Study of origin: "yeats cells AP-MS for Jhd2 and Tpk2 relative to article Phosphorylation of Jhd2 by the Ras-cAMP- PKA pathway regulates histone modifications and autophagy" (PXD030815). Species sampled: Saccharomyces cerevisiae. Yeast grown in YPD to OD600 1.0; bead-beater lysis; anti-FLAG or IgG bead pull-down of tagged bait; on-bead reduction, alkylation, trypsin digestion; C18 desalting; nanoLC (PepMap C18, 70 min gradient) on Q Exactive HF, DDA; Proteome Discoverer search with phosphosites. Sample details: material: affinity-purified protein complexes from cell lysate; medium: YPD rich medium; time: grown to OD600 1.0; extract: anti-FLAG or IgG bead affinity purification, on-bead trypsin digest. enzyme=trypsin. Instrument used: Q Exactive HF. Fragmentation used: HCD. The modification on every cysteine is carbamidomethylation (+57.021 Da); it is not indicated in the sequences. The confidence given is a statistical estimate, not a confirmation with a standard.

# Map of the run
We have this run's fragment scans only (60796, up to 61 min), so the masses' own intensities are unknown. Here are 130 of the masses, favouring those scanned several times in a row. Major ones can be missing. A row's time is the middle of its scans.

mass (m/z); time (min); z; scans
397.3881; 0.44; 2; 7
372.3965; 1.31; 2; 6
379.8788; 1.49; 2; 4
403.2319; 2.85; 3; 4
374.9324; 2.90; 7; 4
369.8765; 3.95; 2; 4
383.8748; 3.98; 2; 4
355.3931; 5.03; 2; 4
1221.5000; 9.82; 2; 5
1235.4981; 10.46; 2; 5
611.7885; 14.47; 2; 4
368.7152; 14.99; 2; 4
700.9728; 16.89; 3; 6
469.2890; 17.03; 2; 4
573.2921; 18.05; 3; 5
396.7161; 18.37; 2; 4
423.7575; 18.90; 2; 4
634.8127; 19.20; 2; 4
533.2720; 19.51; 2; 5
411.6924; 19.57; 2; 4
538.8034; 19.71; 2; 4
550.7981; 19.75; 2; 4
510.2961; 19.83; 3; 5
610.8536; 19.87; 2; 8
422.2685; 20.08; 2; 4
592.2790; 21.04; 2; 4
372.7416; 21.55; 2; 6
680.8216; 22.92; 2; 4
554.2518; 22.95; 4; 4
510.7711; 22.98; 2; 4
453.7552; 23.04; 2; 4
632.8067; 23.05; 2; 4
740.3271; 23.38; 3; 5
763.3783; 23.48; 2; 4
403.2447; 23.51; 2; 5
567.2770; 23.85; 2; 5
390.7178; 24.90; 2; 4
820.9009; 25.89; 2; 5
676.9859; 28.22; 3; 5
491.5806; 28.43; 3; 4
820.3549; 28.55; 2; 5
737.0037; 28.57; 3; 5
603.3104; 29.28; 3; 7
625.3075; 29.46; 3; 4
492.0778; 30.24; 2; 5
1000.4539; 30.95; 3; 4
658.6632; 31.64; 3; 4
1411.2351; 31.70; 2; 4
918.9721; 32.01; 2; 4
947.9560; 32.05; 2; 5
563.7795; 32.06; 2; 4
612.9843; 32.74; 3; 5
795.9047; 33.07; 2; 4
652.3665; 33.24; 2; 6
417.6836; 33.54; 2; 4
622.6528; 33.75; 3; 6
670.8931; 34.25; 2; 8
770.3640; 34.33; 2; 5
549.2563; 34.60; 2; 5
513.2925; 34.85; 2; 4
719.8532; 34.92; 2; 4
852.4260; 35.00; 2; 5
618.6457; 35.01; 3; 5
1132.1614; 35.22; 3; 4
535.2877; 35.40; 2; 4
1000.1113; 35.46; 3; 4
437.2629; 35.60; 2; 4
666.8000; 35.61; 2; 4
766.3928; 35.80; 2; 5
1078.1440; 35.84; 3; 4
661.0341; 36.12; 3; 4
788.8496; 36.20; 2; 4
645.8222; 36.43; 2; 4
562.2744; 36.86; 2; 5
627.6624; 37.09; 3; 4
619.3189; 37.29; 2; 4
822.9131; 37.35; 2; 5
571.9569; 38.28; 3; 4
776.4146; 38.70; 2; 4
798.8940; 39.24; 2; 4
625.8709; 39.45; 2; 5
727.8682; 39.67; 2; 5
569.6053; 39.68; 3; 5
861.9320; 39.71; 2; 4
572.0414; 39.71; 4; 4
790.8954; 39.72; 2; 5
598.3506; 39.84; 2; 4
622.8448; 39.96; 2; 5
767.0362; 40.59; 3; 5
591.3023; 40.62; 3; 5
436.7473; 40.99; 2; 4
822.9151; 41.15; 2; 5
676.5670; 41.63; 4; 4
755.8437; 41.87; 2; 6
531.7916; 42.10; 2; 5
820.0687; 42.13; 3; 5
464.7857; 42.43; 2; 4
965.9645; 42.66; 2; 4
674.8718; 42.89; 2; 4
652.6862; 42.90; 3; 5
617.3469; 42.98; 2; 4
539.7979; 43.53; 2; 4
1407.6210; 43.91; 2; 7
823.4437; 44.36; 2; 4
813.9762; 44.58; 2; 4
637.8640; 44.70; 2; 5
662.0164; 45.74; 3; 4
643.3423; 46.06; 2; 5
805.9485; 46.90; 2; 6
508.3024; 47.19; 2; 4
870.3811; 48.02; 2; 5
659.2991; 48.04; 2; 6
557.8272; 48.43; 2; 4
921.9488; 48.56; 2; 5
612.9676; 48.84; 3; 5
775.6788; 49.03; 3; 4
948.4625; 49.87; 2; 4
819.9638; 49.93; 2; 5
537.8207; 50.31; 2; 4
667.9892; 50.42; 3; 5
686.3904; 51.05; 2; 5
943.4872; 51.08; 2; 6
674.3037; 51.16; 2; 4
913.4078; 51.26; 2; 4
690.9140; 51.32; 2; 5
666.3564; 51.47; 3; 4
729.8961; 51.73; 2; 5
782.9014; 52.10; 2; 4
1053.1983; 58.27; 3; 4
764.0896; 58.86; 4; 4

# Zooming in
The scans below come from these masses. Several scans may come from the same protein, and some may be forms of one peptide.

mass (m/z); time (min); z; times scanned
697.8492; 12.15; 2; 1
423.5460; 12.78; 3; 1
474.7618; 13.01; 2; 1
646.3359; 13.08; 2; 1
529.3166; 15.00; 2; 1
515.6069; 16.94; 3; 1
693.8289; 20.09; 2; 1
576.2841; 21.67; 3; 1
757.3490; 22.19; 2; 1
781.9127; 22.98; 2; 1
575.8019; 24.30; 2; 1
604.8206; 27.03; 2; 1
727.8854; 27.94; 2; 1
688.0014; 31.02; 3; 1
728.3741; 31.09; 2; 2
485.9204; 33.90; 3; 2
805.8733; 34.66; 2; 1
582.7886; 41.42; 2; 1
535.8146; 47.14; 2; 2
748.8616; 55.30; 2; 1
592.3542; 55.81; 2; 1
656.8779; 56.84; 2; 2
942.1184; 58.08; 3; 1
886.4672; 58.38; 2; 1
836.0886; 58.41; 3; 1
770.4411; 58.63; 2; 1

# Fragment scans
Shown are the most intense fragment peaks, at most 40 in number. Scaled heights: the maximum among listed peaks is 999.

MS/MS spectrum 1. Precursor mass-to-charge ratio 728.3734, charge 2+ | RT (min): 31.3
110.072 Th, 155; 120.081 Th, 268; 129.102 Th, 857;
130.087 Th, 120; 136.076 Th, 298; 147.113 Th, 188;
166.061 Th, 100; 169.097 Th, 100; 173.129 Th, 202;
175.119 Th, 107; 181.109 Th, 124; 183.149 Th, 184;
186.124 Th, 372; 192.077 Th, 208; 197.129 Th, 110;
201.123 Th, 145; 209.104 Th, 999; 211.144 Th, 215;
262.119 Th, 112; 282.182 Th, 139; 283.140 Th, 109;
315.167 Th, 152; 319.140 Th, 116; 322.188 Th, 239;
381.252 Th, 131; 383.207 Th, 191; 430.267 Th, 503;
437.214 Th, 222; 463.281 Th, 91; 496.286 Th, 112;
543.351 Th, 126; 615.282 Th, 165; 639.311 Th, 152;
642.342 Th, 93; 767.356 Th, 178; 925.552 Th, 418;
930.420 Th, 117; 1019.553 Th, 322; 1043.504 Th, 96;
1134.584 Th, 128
Peptide candidates: {"DDN(deam)GKPWVLPSVK": "moderate, 65%"}
Protein: Aspartate aminotransferase, cytoplasmic (AAT2, P23542), if the peptide is right
Interpreted peaks:
147.113  y1
430.267  y4
543.351  y5
925.552  y8
463.281  y8^2
129.102  y1-18
130.087  y1-17

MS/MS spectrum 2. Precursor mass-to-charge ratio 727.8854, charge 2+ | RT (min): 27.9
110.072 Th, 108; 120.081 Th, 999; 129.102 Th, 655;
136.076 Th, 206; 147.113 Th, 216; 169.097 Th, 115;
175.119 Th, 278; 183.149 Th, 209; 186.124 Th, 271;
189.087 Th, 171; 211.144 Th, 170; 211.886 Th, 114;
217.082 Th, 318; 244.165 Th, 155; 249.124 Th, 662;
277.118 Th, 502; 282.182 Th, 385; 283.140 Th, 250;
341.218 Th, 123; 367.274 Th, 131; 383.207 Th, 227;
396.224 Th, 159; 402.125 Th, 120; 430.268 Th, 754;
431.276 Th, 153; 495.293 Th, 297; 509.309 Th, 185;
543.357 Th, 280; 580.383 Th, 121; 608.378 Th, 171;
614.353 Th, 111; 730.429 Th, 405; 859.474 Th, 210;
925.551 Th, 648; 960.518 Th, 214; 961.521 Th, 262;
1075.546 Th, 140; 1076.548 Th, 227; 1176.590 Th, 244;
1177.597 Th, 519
Peptide candidates: {"DDNGKPWVLPSVK": "high, 90%"}
Protein: Aspartate aminotransferase, cytoplasmic (AAT2, P23542)
Interpreted peaks:
147.113  y1
430.268  y4
543.357  y5
925.551  y8
402.125  b4
129.102  y1-18

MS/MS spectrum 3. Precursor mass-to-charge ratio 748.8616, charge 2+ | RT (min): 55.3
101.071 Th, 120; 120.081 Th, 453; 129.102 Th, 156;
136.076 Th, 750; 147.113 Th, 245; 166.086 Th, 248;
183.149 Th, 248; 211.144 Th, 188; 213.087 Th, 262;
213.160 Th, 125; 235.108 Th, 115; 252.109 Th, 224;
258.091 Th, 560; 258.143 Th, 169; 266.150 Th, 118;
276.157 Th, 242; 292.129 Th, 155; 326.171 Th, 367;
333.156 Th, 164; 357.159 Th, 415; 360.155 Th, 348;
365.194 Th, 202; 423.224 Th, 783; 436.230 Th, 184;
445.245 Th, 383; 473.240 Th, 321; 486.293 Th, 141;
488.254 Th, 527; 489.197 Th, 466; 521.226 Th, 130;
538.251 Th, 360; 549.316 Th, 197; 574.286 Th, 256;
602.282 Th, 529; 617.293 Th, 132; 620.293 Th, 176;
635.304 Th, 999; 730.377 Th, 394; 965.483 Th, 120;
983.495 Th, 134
Peptide candidates: {"NHIALFDTAYQGF": "high, 90%"}
Protein: Aspartate aminotransferase, cytoplasmic (AAT2, P23542)
Interpreted peaks:
166.086  y1
252.109  b2
365.194  b3
436.230  b4
549.316  b5
983.495  b9
333.156  y3-18
965.483  b9-18
101.071  Q immonium
120.081  F immonium
136.076  Y immonium

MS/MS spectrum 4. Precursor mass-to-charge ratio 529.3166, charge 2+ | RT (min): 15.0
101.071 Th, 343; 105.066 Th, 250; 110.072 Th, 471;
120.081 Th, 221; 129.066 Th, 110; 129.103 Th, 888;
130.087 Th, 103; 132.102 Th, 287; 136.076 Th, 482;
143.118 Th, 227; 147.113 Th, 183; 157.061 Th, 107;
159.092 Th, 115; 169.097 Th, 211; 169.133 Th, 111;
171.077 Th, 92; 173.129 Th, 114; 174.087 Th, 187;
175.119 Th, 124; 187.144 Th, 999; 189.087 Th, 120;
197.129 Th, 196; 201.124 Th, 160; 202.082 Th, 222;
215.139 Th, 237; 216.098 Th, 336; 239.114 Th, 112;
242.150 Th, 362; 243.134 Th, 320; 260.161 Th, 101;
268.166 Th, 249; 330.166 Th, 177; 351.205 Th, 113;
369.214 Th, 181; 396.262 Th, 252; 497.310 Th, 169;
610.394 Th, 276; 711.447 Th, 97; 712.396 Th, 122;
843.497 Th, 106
Peptide candidates: {"TIKPAVTSQL": "very high, 99%"}
Protein: Aspartate aminotransferase, cytoplasmic (AAT2, P23542)
Interpreted peaks:
132.102  y1
260.161  y2
843.497  y8
215.139  b2
610.394  b6
711.447  b7
242.150  y2-18
243.134  y2-17
330.166  y3-17
197.129  b2-18
187.144  a2
268.166  internal PAV
369.214  internal PAVT
396.262  internal KPAV
101.071  Q immonium

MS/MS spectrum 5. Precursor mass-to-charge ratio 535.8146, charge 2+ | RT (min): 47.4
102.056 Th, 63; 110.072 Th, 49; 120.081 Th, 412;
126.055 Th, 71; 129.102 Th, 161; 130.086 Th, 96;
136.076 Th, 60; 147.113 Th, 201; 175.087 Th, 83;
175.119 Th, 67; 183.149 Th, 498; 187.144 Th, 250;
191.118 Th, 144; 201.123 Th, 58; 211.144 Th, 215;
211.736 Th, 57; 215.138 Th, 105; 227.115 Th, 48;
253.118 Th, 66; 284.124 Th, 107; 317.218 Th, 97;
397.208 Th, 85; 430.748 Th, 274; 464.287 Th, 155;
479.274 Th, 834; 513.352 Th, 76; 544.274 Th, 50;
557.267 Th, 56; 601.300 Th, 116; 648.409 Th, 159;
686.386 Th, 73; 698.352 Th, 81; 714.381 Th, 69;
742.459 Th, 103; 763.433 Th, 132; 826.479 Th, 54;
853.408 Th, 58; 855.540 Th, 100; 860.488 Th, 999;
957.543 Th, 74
Peptide candidates: {"LPPDALFGIK": "very high, 99%"}
Protein: Aspartate aminotransferase, cytoplasmic (AAT2, P23542)
Interpreted peaks:
147.113  y1
317.218  y3
464.287  y4
648.409  y6
763.433  y7
860.488  y8
430.748  y8^2
957.543  y9
479.274  y9^2
211.144  b2
129.102  y1-18
130.086  y1-17
183.149  a2
284.124  internal PDA
397.208  internal PDAL
544.274  internal PDALF
601.300  internal PDALFG
120.081  F immonium

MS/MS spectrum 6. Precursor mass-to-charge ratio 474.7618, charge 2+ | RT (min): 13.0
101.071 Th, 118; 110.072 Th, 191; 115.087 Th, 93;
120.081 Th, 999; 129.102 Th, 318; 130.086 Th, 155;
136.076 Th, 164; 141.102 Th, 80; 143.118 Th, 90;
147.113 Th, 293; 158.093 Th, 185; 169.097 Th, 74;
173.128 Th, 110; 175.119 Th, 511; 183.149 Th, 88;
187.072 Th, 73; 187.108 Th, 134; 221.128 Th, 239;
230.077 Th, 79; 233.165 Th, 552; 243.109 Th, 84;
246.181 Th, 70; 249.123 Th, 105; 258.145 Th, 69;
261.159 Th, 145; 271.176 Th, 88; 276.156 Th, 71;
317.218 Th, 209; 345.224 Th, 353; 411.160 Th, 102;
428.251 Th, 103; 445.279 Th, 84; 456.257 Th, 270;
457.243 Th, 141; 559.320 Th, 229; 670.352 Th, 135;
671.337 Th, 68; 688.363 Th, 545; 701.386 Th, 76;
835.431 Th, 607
Peptide candidates: {"IFENQGLK": "very high, 99%"}
Protein: Aspartate aminotransferase, cytoplasmic (AAT2, P23542)
Interpreted peaks:
147.113  y1
317.218  y3
445.279  y4
559.320  y5
688.363  y6
835.431  y7
261.159  b2
129.102  y1-18
130.086  y1-17
428.251  y4-17
670.352  y6-18
671.337  y6-17
233.165  a2
243.109  internal NQ
101.071  Q immonium
120.081  F immonium

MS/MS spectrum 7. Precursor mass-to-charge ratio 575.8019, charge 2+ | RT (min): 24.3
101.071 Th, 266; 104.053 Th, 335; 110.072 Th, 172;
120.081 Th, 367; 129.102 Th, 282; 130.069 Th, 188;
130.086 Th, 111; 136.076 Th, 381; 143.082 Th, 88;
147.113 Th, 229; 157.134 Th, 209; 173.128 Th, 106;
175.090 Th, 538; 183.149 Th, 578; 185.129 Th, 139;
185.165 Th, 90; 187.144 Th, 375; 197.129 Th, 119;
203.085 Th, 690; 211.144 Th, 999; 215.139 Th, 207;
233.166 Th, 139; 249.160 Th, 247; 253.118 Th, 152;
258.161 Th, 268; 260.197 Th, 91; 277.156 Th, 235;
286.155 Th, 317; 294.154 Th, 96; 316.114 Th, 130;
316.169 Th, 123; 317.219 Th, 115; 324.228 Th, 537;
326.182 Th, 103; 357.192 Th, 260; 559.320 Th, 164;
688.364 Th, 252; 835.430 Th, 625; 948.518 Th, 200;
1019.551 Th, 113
Compared with scan 6, this peptide measures about 202.08 Da heavier. The peaks in common include scan 6's y1, y3, y5, y6 and y7.
Peptide candidates: {"MAIFENQGLK": "very high, 99%"}
Protein: Aspartate aminotransferase, cytoplasmic (AAT2, P23542)
Interpreted peaks:
147.113  y1
260.197  y2
317.219  y3
559.320  y5
688.364  y6
835.430  y7
948.518  y8
1019.551  y9
203.085  b2
316.169  b3
129.102  y1-18
130.086  y1-17
175.090  a2
101.071  Q immonium
104.053  M immonium
120.081  F immonium

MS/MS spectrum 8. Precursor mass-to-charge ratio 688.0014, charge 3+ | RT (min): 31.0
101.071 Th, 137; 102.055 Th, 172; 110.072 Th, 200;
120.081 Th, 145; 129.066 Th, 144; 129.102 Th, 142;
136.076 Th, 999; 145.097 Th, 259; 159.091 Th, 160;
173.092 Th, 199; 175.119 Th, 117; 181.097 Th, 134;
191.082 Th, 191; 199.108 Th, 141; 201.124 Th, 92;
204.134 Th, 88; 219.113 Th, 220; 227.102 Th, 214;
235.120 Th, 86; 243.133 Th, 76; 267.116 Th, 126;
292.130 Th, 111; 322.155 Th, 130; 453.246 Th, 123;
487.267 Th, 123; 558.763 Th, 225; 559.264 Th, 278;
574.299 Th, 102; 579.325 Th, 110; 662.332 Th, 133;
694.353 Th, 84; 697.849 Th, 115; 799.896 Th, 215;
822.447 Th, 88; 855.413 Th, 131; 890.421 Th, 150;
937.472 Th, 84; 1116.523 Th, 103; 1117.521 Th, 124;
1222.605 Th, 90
Peptide candidates: {"TAYQGFATGDLDKDAYAVR": "very high, 99%"}
Protein: Aspartate aminotransferase, cytoplasmic (AAT2, P23542)
Interpreted peaks:
175.119  y1
579.325  y5
694.353  y6
822.447  y7
937.472  y8
1222.605  y11
662.332  y12^2
697.849  y13^2
799.896  y15^2
173.092  b2
855.413  y16-17^2
145.097  a2
219.113  internal FA
292.130  internal YQ
101.071  Q immonium
120.081  F immonium
136.076  Y immonium

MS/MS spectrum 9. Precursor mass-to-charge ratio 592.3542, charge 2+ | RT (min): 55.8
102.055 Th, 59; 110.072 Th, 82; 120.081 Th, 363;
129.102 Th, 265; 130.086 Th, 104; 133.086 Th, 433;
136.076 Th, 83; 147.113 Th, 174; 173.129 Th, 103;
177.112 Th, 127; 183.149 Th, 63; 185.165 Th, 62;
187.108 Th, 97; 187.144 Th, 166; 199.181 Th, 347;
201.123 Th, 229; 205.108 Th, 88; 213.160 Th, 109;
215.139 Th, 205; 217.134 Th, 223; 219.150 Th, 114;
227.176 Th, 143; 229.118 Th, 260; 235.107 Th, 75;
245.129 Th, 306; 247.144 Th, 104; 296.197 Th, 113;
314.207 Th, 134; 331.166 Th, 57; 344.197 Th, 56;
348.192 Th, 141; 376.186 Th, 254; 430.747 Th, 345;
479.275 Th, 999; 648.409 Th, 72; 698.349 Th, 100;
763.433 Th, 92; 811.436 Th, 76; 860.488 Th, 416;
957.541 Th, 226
Against scan 5, the neutral mass is about 113.08 Da heavier. Shared peaks include scan 5's y1, y6, y7, y8, y8^2, y9 and y9^2.
Peptide candidates: {"LLPPDALFGIK": "high, 90%"}
Protein: Aspartate aminotransferase, cytoplasmic (AAT2, P23542)
Interpreted peaks:
147.113  y1
648.409  y6
763.433  y7
860.488  y8
430.747  y8^2
957.541  y9
479.275  y9^2
227.176  b2
129.102  y1-18
130.086  y1-17
199.181  a2
120.081  F immonium

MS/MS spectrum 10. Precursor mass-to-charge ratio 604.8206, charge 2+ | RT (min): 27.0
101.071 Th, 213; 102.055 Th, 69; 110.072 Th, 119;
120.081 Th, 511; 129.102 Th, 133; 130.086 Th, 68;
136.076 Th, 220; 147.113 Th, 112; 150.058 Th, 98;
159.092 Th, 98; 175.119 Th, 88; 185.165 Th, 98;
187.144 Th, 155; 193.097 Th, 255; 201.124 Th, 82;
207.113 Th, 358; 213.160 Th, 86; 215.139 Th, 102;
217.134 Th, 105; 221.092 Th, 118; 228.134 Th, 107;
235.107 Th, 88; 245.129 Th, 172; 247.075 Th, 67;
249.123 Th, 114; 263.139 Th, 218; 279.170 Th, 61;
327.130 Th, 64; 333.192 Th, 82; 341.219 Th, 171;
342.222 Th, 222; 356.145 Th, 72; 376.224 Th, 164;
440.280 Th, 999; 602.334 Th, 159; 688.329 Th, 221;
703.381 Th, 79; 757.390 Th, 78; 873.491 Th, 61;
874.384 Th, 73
Peptide candidates: {"SFTGLTPQMVK": "high, 90%"}
Protein: Aspartate aminotransferase, cytoplasmic (AAT2, P23542)
Interpreted peaks:
147.113  y1
602.334  y5
703.381  y6
873.491  y8
235.107  b2
129.102  y1-18
130.086  y1-17
207.113  a2
101.071  Q immonium
120.081  F immonium

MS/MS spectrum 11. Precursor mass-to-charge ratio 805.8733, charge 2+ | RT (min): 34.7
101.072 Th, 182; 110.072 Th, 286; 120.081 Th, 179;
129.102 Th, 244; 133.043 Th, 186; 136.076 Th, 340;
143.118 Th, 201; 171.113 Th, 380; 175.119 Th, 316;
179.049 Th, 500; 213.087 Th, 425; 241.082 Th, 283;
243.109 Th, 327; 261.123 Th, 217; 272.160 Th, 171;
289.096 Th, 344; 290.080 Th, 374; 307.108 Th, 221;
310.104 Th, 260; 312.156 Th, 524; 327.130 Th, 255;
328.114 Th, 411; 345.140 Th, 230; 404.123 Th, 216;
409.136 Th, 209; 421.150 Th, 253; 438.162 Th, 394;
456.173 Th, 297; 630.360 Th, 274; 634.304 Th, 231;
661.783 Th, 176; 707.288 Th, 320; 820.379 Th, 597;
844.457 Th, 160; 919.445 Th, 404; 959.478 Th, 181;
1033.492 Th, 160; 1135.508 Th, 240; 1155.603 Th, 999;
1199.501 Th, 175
Peptide candidates: {"LGTPGNWDHIVNQC": "high, 85%"}
Protein: Aspartate aminotransferase, cytoplasmic (AAT2, P23542)
Interpreted peaks:
179.049  y1
307.108  y2
421.150  y3
171.113  b2
272.160  b3
289.096  y2-18
290.080  y2-17
404.123  y3-17
661.783  y11-17^2
143.118  a2
707.288  internal PGNWDH
101.072  Q immonium
110.072  H immonium
133.043  C(cam) immonium

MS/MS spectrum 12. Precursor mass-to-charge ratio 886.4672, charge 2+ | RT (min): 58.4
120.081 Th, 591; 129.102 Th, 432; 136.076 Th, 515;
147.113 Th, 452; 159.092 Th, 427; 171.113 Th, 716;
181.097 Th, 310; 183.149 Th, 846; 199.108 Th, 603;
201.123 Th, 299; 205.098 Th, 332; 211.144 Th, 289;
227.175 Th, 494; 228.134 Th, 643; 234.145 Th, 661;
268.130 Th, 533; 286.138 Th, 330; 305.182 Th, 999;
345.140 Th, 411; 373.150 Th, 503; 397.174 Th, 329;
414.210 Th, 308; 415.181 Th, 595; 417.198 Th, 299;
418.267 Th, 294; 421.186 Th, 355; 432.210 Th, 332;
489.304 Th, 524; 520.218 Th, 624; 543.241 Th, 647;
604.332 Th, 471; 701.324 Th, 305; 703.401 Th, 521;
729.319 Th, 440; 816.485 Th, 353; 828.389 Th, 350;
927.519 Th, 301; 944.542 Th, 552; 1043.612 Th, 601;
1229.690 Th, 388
Peptide candidates: {"PTSEQWVQIVDAIASK": "very high, 99%"}
Protein: Aspartate aminotransferase, cytoplasmic (AAT2, P23542)
Interpreted peaks:
147.113  y1
234.145  y2
305.182  y3
418.267  y4
489.304  y5
604.332  y6
703.401  y7
816.485  y8
944.542  y9
1043.612  y10
1229.690  y11
199.108  b2
286.138  b3
415.181  b4
543.241  b5
729.319  b6
828.389  b7
129.102  y1-18
927.519  y9-17
181.097  b2-18
268.130  b3-18
397.174  b4-18
171.113  a2
701.324  a6
228.134  internal VQ
345.140  internal SEQ
159.092  W immonium

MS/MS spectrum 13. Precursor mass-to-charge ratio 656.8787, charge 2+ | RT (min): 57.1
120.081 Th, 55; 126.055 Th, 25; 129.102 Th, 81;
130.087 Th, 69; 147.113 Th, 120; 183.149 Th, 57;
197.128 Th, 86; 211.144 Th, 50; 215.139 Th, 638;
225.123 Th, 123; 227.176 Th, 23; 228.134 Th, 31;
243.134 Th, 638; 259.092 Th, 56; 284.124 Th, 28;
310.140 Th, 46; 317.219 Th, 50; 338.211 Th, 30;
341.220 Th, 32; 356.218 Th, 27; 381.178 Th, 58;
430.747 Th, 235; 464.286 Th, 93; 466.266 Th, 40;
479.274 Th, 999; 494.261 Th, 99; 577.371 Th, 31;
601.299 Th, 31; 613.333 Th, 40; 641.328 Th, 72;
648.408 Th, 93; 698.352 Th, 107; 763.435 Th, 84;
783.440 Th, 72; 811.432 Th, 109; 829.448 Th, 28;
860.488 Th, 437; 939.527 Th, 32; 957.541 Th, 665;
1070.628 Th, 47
Against scan 9, the neutral mass is about 129.05 Da heavier. The peaks in common include that scan's y1, y6, y7, y8, y8^2, y9 and y9^2. Shifted by that mass: that scan's b2 to 356.218 (b3 here).
Peptide candidates: {"ELLPPDALFGIK": "very high, 99%"}
Protein: Aspartate aminotransferase, cytoplasmic (AAT2, P23542)
Interpreted peaks:
147.113  y1
317.219  y3
464.286  y4
577.371  y5
648.408  y6
763.435  y7
860.488  y8
430.747  y8^2
957.541  y9
479.274  y9^2
1070.628  y10
243.134  b2
356.218  b3
129.102  y1-18
130.087  y1-17
939.527  y9-18
225.123  b2-18
338.211  b3-18
215.139  a2
183.149  internal LP-28
211.144  internal LP
227.176  internal LL
284.124  internal PDA
310.140  internal PPD
381.178  internal PPDA
494.261  internal PPDAL
601.299  internal PDALFG
641.328  internal PPDALF
120.081  F immonium

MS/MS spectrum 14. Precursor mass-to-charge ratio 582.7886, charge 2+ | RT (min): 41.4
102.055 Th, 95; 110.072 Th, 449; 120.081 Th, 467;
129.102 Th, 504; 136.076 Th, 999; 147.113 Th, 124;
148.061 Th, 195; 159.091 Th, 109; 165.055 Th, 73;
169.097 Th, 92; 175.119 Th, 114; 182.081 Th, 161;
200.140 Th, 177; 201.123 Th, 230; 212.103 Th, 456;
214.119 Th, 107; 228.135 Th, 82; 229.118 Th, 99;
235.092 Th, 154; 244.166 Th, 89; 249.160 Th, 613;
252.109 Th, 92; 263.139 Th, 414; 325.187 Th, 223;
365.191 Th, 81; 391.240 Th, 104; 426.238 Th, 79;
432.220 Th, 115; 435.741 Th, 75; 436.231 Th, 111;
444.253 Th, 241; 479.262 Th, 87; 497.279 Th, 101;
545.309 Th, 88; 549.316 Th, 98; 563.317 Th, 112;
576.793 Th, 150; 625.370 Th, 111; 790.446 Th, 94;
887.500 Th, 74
Relative to scan 3, the neutral mass is about 332.15 Da lighter. The peaks in common include that scan's b2, b3, b4 and b5.
Peptide candidates: {"NHIALFDTAY": "moderate, 70%"}
Protein: Aspartate aminotransferase, cytoplasmic (AAT2, P23542), if the peptide is right
Interpreted peaks:
182.081  y1
252.109  b2
365.191  b3
436.231  b4
549.316  b5
110.072  H immonium
120.081  F immonium
136.076  Y immonium

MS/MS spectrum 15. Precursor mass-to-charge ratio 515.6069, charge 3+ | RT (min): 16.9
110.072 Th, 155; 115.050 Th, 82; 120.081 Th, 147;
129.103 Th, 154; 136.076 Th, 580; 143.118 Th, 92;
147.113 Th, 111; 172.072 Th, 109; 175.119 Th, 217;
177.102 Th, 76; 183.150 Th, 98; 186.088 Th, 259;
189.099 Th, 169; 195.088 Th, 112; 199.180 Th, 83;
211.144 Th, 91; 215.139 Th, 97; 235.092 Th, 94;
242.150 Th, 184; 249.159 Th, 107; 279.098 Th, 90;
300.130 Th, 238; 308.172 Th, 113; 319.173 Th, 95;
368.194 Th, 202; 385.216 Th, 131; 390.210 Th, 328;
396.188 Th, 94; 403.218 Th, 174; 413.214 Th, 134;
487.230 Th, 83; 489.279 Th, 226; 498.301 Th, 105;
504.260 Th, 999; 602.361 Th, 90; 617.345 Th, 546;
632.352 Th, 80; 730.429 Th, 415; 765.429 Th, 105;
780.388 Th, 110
Peptide candidates: {"LEETHAVYLVASGR": "high, 90%"}
Protein: Aspartate aminotransferase, cytoplasmic (AAT2, P23542)
Interpreted peaks:
175.119  y1
319.173  y3
390.210  y4
489.279  y5
602.361  y6
765.429  y7
780.388  b7
215.139  a2
308.172  internal HAV
110.072  H immonium
136.076  Y immonium

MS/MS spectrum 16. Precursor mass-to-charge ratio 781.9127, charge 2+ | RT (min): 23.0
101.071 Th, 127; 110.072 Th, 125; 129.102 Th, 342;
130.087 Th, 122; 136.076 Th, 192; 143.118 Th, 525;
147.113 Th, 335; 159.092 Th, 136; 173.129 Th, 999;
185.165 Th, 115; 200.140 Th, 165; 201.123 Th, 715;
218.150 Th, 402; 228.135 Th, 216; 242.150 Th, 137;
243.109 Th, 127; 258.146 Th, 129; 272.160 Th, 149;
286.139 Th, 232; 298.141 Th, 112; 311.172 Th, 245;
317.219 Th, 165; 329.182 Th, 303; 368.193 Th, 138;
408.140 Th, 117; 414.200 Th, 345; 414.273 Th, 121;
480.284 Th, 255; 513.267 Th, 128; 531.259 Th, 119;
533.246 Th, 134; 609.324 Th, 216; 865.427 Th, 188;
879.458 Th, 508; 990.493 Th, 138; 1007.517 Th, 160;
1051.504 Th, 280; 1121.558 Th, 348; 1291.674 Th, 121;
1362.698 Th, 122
Peptide candidates: {"SIAGLNQGNVEYVAK": "very high, 99%"}
Protein: Aspartate aminotransferase, cytoplasmic (AAT2, P23542)
Interpreted peaks:
147.113  y1
218.150  y2
317.219  y3
480.284  y4
609.324  y5
879.458  y8
1007.517  y9
1121.558  y10
1291.674  y12
1362.698  y13
201.123  b2
272.160  b3
329.182  b4
129.102  y1-18
130.087  y1-17
200.140  y2-18
990.493  y9-17
311.172  b4-18
173.129  a2
228.135  internal LN
242.150  internal IAG
243.109  internal NQ
101.071  Q immonium
136.076  Y immonium

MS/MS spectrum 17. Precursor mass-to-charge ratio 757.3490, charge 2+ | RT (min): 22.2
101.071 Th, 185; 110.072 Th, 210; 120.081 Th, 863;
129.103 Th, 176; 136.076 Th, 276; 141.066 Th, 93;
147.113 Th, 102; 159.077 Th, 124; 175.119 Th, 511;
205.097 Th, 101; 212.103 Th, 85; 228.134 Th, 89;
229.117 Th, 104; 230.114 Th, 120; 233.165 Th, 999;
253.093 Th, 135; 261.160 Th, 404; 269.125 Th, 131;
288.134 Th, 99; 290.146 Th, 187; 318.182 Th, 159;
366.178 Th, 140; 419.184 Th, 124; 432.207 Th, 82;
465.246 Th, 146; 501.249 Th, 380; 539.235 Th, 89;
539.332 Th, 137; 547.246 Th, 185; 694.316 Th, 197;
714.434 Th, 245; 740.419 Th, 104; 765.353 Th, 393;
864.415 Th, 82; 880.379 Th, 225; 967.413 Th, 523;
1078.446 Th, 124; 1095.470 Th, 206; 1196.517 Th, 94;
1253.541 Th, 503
Peptide candidates: {"IFGTQSDAFQEDR": "very high, 99%"}
Protein: Aspartate aminotransferase, cytoplasmic (AAT2, P23542)
Interpreted peaks:
175.119  y1
290.146  y2
547.246  y4
694.316  y5
765.353  y6
880.379  y7
967.413  y8
1095.470  y9
1196.517  y10
1253.541  y11
261.160  b2
318.182  b3
1078.446  y9-17
539.235  y9-18^2
233.165  a2
141.066  internal GT-18
159.077  internal GT
205.097  internal FG
212.103  internal TQ-18
230.114  internal TQ
101.071  Q immonium
120.081  F immonium

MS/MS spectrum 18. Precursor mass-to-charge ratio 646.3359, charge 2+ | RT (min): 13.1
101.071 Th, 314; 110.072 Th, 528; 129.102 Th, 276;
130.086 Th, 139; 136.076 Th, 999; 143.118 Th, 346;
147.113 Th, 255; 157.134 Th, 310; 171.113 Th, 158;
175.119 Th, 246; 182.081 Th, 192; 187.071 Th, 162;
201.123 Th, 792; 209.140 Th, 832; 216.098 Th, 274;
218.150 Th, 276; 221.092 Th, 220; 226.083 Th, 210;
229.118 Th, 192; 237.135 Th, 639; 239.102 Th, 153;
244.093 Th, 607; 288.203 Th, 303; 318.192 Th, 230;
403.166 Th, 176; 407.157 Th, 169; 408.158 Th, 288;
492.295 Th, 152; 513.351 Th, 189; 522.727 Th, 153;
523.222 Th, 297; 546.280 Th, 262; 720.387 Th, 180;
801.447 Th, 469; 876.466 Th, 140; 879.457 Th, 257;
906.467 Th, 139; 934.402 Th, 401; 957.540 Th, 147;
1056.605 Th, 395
Against scan 16, the neutral mass is about 271.15 Da lighter. Recurring here: scan 16's y1, y2 and y8.
Peptide candidates: {"GLNQGNVEYVAK": "moderate, 75%"}
Protein: Aspartate aminotransferase, cytoplasmic (AAT2, P23542), if the peptide is right
Interpreted peaks:
147.113  y1
218.150  y2
879.457  y8
171.113  b2
129.102  y1-18
130.086  y1-17
201.123  y2-17
143.118  a2
101.071  Q immonium
136.076  Y immonium

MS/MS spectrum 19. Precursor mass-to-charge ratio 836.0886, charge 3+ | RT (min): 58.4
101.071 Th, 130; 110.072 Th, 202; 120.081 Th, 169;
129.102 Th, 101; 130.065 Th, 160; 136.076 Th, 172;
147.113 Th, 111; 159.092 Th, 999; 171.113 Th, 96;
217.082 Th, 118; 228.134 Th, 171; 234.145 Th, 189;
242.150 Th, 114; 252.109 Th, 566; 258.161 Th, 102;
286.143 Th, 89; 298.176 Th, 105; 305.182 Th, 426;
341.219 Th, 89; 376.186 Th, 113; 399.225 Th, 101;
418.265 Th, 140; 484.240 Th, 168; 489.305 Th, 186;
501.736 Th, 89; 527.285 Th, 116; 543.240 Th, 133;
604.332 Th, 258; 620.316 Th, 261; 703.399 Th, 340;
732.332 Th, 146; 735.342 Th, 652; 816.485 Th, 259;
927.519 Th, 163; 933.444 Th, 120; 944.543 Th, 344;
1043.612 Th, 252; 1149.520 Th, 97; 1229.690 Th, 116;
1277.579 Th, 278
Compared with scan 12, this peptide measures about 734.32 Da heavier. Recurring here: that scan's y4, y5, y6, y7, y8, y9, y10 and y11. Shifted by that mass: that scan's b2 to 933.444 (b9 here), b4 to 1149.520 (b11 here), b5 to 1277.579 (b12 here).
Peptide candidates: {"HNPTGLDPTSEQWVQIVDAIASK": "very high, 99%"}
Protein: Aspartate aminotransferase, cytoplasmic (AAT2, P23542)
Interpreted peaks:
147.113  y1
234.145  y2
305.182  y3
418.265  y4
489.305  y5
604.332  y6
703.399  y7
816.485  y8
944.543  y9
1043.612  y10
1229.690  y11
252.109  b2
620.316  b6
735.342  b7
933.444  b9
1149.520  b11
1277.579  b12
732.332  b13^2
129.102  y1-18
927.519  y9-17
501.736  b10-18^2
171.113  internal GL
217.082  internal SE
228.134  internal VQ
242.150  internal QI
341.219  internal VQI
399.225  internal IVDA
484.240  internal PTGLD
543.240  internal PTSEQ
101.071  Q immonium
110.072  H immonium
159.092  W immonium

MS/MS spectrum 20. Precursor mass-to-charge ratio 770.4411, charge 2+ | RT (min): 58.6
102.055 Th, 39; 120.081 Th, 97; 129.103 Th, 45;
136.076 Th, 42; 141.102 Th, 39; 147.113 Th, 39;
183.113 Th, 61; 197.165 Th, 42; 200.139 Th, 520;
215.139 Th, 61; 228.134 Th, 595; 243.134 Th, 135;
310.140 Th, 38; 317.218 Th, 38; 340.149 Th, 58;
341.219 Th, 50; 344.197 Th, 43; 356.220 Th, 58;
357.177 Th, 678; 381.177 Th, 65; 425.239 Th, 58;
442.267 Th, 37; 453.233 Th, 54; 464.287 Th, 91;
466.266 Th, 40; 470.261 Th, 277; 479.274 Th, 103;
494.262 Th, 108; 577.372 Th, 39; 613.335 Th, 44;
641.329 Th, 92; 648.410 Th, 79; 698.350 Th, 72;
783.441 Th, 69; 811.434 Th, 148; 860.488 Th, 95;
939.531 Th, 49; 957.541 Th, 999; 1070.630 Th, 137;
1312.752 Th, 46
Compared with scan 13, the neutral mass is about 227.12 Da heavier. Recurring here: that scan's y3, y4, y5, y6, y8, y9, y9^2 and y10. Moved by the same mass: scan 13's b2 to 470.261 (b4 here).
Peptide candidates: {"NIELLPPDALFGIK": "very high, 99%"}
Protein: Aspartate aminotransferase, cytoplasmic (AAT2, P23542)
Interpreted peaks:
147.113  y1
317.218  y3
464.287  y4
577.372  y5
648.410  y6
860.488  y8
957.541  y9
479.274  y9^2
1070.630  y10
1312.752  y12
228.134  b2
357.177  b3
470.261  b4
129.103  y1-18
939.531  y9-18
340.149  b3-17
453.233  b4-17
200.139  a2
442.267  a4
215.139  internal IE-28
243.134  internal IE
310.140  internal PPD
356.220  internal IEL
381.177  internal PPDA
494.262  internal PPDAL
641.329  internal PPDALF
102.055  E immonium
120.081  F immonium

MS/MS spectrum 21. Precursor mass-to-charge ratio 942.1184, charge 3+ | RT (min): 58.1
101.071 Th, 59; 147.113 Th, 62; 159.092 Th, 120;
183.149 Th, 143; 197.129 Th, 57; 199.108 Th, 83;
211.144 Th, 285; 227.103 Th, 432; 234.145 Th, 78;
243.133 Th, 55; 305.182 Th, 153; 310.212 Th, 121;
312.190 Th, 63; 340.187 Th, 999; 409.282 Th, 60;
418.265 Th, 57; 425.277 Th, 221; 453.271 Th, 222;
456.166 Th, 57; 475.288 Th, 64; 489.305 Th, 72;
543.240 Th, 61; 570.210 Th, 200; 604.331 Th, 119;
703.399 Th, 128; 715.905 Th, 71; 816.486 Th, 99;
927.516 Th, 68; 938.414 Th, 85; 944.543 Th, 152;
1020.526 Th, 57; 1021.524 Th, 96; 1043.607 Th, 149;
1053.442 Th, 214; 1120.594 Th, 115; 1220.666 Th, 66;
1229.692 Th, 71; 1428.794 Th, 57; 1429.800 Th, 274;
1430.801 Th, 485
Relative to scan 19, this peptide measures about 318.09 Da heavier. Recurring here: scan 19's y4, y5, y6, y7, y8, y9, y10 and y11. Shifted by that mass: scan 19's b2 to 570.210 (b5 here), b6 to 938.414 (b9 here), b7 to 1053.442 (b10 here).
Peptide candidates: {"SCAHNPTGLDPTSEQWVQIVDAIASK": "high, 90%"}
Protein: Aspartate aminotransferase, cytoplasmic (AAT2, P23542)
Interpreted peaks:
147.113  y1
234.145  y2
305.182  y3
418.265  y4
489.305  y5
604.331  y6
703.399  y7
816.486  y8
944.543  y9
1043.607  y10
1229.692  y11
456.166  b4
570.210  b5
938.414  b9
1053.442  b10
927.516  y9-17
1020.526  y19-17^2
543.240  internal PTSEQ
101.071  Q immonium
159.092  W immonium

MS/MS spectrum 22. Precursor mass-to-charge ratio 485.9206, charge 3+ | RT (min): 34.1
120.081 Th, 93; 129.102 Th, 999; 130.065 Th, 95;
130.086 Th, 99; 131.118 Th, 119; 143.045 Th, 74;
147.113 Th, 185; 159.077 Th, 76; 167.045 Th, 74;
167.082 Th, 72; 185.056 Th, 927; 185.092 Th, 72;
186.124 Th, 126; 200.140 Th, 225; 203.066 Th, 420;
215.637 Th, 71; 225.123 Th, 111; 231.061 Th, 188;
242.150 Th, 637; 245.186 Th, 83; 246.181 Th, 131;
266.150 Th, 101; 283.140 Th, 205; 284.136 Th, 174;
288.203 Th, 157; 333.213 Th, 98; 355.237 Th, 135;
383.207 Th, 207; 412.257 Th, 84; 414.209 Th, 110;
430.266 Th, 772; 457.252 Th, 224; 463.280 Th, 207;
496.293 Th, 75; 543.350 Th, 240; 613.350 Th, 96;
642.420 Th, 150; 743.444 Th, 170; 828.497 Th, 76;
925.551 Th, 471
Against scan 2, the neutral mass is about 0.98 Da heavier. Shared peaks include scan 2's y1, y4, y5 and y8.
Peptide candidates: {"DDN(deam)GKPWVLPSVK": "high, 95%"}
Protein: Aspartate aminotransferase, cytoplasmic (AAT2, P23542)
Interpreted peaks:
147.113  y1
246.181  y2
333.213  y3
430.266  y4
215.637  y4^2
543.350  y5
642.420  y6
828.497  y7
925.551  y8
463.280  y8^2
613.350  y11^2
231.061  b2
129.102  y1-18
130.086  y1-17
412.257  y4-18
203.066  a2
383.207  internal PWV
496.293  internal PWVL

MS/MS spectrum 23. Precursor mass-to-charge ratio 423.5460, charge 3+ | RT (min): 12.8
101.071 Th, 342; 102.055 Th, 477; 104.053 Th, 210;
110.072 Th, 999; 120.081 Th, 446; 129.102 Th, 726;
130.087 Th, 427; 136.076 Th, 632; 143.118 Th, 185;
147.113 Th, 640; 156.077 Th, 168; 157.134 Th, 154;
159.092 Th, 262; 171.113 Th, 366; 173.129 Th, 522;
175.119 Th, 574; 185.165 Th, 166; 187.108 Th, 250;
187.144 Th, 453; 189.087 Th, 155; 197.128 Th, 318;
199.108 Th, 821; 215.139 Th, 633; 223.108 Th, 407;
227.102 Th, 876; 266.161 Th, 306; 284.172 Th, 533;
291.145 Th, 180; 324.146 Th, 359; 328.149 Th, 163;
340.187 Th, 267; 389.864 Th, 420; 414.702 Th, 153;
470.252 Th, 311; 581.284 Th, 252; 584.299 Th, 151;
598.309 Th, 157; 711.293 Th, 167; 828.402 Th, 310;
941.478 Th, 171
Peptide candidates: {"TPELTEQWHK": "very high, 99%"}
Protein: Aspartate aminotransferase, cytoplasmic (AAT2, P23542)
Interpreted peaks:
147.113  y1
284.172  y2
470.252  y3
598.309  y4
828.402  y6
414.702  y6^2
941.478  y7
584.299  y9^2
389.864  y9^3
199.108  b2
328.149  b3
129.102  y1-18
130.087  y1-17
266.161  y2-18
581.284  y4-17
291.145  y4-17^2
171.113  a2
340.187  internal PEL
101.071  Q immonium
102.055  E immonium
110.072  H immonium
159.092  W immonium

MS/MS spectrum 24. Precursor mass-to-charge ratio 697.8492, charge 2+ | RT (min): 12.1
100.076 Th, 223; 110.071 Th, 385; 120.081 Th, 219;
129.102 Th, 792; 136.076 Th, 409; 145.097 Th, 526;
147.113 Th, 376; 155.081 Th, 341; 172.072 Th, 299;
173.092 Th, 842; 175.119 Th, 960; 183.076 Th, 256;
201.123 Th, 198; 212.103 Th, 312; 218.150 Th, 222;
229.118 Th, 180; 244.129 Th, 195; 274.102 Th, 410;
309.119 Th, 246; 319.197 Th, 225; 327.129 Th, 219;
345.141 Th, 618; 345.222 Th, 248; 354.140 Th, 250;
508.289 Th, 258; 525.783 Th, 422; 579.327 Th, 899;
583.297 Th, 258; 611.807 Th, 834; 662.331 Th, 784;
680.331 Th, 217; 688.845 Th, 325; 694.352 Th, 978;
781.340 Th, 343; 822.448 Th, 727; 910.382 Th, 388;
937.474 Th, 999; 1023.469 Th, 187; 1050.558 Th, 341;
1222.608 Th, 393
Compared with scan 8, this peptide measures about 667.30 Da lighter. Recurring here: scan 8's y1, y5, y6, y7, y8, y11 and y12^2.
Peptide candidates: {"ATGDLDKDAYAVR": "very high, 99%"}
Protein: Aspartate aminotransferase, cytoplasmic (AAT2, P23542)
Interpreted peaks:
175.119  y1
345.222  y3
508.289  y4
579.327  y5
694.352  y6
822.448  y7
937.474  y8
1050.558  y9
525.783  y9^2
583.297  y10^2
1222.608  y11
611.807  y11^2
662.331  y12^2
173.092  b2
345.141  b4
155.081  b2-18
212.103  b3-18
327.129  b4-18
145.097  a2
688.845  parent-18^2
201.123  internal DL-28
229.118  internal DL
244.129  internal DK
274.102  internal TGD
136.076  Y immonium

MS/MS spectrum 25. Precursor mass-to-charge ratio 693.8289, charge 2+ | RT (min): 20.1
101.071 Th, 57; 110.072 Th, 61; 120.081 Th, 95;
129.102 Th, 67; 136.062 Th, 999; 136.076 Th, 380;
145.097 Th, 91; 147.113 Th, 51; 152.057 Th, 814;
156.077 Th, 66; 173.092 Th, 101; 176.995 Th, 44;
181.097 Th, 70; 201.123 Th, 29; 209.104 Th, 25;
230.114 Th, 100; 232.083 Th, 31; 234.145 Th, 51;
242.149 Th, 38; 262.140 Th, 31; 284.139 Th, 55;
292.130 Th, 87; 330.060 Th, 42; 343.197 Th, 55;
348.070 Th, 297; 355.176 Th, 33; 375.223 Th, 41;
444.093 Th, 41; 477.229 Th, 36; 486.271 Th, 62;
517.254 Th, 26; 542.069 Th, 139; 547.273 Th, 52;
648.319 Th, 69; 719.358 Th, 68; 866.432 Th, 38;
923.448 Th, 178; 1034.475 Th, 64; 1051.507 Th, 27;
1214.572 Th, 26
Against scan 8, the neutral mass is about 675.34 Da lighter. Shared peaks include that scan's b2. Shifted by that mass: scan 8's y7 to 147.113 (y1 here), y8 to 262.140 (y2 here), y11 to 547.273 (y5 here).
Peptide candidates: {"TAYQGFATGDLDK": "very high, 99%"}
Protein: Aspartate aminotransferase, cytoplasmic (AAT2, P23542)
Interpreted peaks:
147.113  y1
262.140  y2
375.223  y3
547.273  y5
648.319  y6
719.358  y7
866.432  y8
923.448  y9
1051.507  y10
1214.572  y11
173.092  b2
129.102  y1-18
1034.475  y10-17
517.254  y10-18^2
145.097  a2
230.114  internal ATG
101.071  Q immonium
120.081  F immonium
136.076  Y immonium

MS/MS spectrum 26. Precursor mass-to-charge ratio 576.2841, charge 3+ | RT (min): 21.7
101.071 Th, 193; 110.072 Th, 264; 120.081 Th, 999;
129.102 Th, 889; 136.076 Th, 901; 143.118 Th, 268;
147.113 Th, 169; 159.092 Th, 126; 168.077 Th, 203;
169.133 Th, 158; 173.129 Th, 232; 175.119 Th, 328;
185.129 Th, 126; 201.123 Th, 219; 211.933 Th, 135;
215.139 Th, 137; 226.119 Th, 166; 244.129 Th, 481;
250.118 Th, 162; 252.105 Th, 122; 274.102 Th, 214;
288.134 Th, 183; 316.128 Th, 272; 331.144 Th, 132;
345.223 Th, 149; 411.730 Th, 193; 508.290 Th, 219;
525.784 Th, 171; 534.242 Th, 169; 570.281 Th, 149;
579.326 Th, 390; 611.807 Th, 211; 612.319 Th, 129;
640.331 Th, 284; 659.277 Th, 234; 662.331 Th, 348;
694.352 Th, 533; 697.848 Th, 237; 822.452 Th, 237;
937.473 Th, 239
Relative to scan 24, this peptide measures about 332.15 Da heavier. The peaks in common include that scan's y4, y5, y6, y7, y8, y9^2, y11^2 and y12^2.
Peptide candidates: {"QGFATGDLDKDAYAVR": "very high, 99%"}
Protein: Aspartate aminotransferase, cytoplasmic (AAT2, P23542)
Interpreted peaks:
175.119  y1
345.223  y3
508.290  y4
579.326  y5
694.352  y6
822.452  y7
411.730  y7^2
937.473  y8
525.784  y9^2
611.807  y11^2
662.331  y12^2
697.848  y13^2
168.077  b2-18
316.128  b3-17
659.277  b7-18
101.071  a1
570.281  parent-18^3
244.129  internal DK
274.102  internal TGD
120.081  F immonium
136.076  Y immonium

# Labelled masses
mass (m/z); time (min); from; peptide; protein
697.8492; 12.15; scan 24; ATGDLDKDAYAVR; AAT2
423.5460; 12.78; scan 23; TPELTEQWHK; AAT2
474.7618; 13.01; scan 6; IFENQGLK; AAT2
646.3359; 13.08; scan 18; GLNQGNVEYVAK (uncertain); AAT2, if the peptide is right
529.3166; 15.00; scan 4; TIKPAVTSQL; AAT2
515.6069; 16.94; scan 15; LEETHAVYLVASGR; AAT2
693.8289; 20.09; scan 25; TAYQGFATGDLDK; AAT2
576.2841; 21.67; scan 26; QGFATGDLDKDAYAVR; AAT2
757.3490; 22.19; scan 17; IFGTQSDAFQEDR; AAT2
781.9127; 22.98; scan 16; SIAGLNQGNVEYVAK; AAT2
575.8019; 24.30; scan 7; MAIFENQGLK; AAT2
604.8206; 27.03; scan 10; SFTGLTPQMVK; AAT2
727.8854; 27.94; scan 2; DDNGKPWVLPSVK; AAT2
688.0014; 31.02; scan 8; TAYQGFATGDLDKDAYAVR; AAT2
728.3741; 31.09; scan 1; DDN(deam)GKPWVLPSVK (uncertain); AAT2, if the peptide is right
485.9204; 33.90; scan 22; DDN(deam)GKPWVLPSVK; AAT2
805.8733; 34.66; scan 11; LGTPGNWDHIVNQC; AAT2
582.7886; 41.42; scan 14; NHIALFDTAY (uncertain); AAT2, if the peptide is right
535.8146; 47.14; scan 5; LPPDALFGIK; AAT2
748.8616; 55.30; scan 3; NHIALFDTAYQGF; AAT2
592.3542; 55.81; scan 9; LLPPDALFGIK; AAT2
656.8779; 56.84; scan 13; ELLPPDALFGIK; AAT2
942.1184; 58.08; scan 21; SCAHNPTGLDPTSEQWVQIVDAIASK; AAT2
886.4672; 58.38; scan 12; PTSEQWVQIVDAIASK; AAT2
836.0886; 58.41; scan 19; HNPTGLDPTSEQWVQIVDAIASK; AAT2
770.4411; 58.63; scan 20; NIELLPPDALFGIK; AAT2

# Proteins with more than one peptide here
- Scans 2, 3, 4, 5, 6, 7, 8, 9, 10, 11, 12, 13, 15, 16, 17, 19, 20, 21, 22, 23, 24, 25 and 26: 22 peptides of Aspartate aminotransferase, cytoplasmic (AAT2, P23542). These scans cover residues 8-21, 42-54, 87-99, 139-148, 184-235, 279-288, 313-322, 345-358, 362-372, 374-387 and 389-403 of its 418 residues. Scans 1, 14 and 18 may belong here too.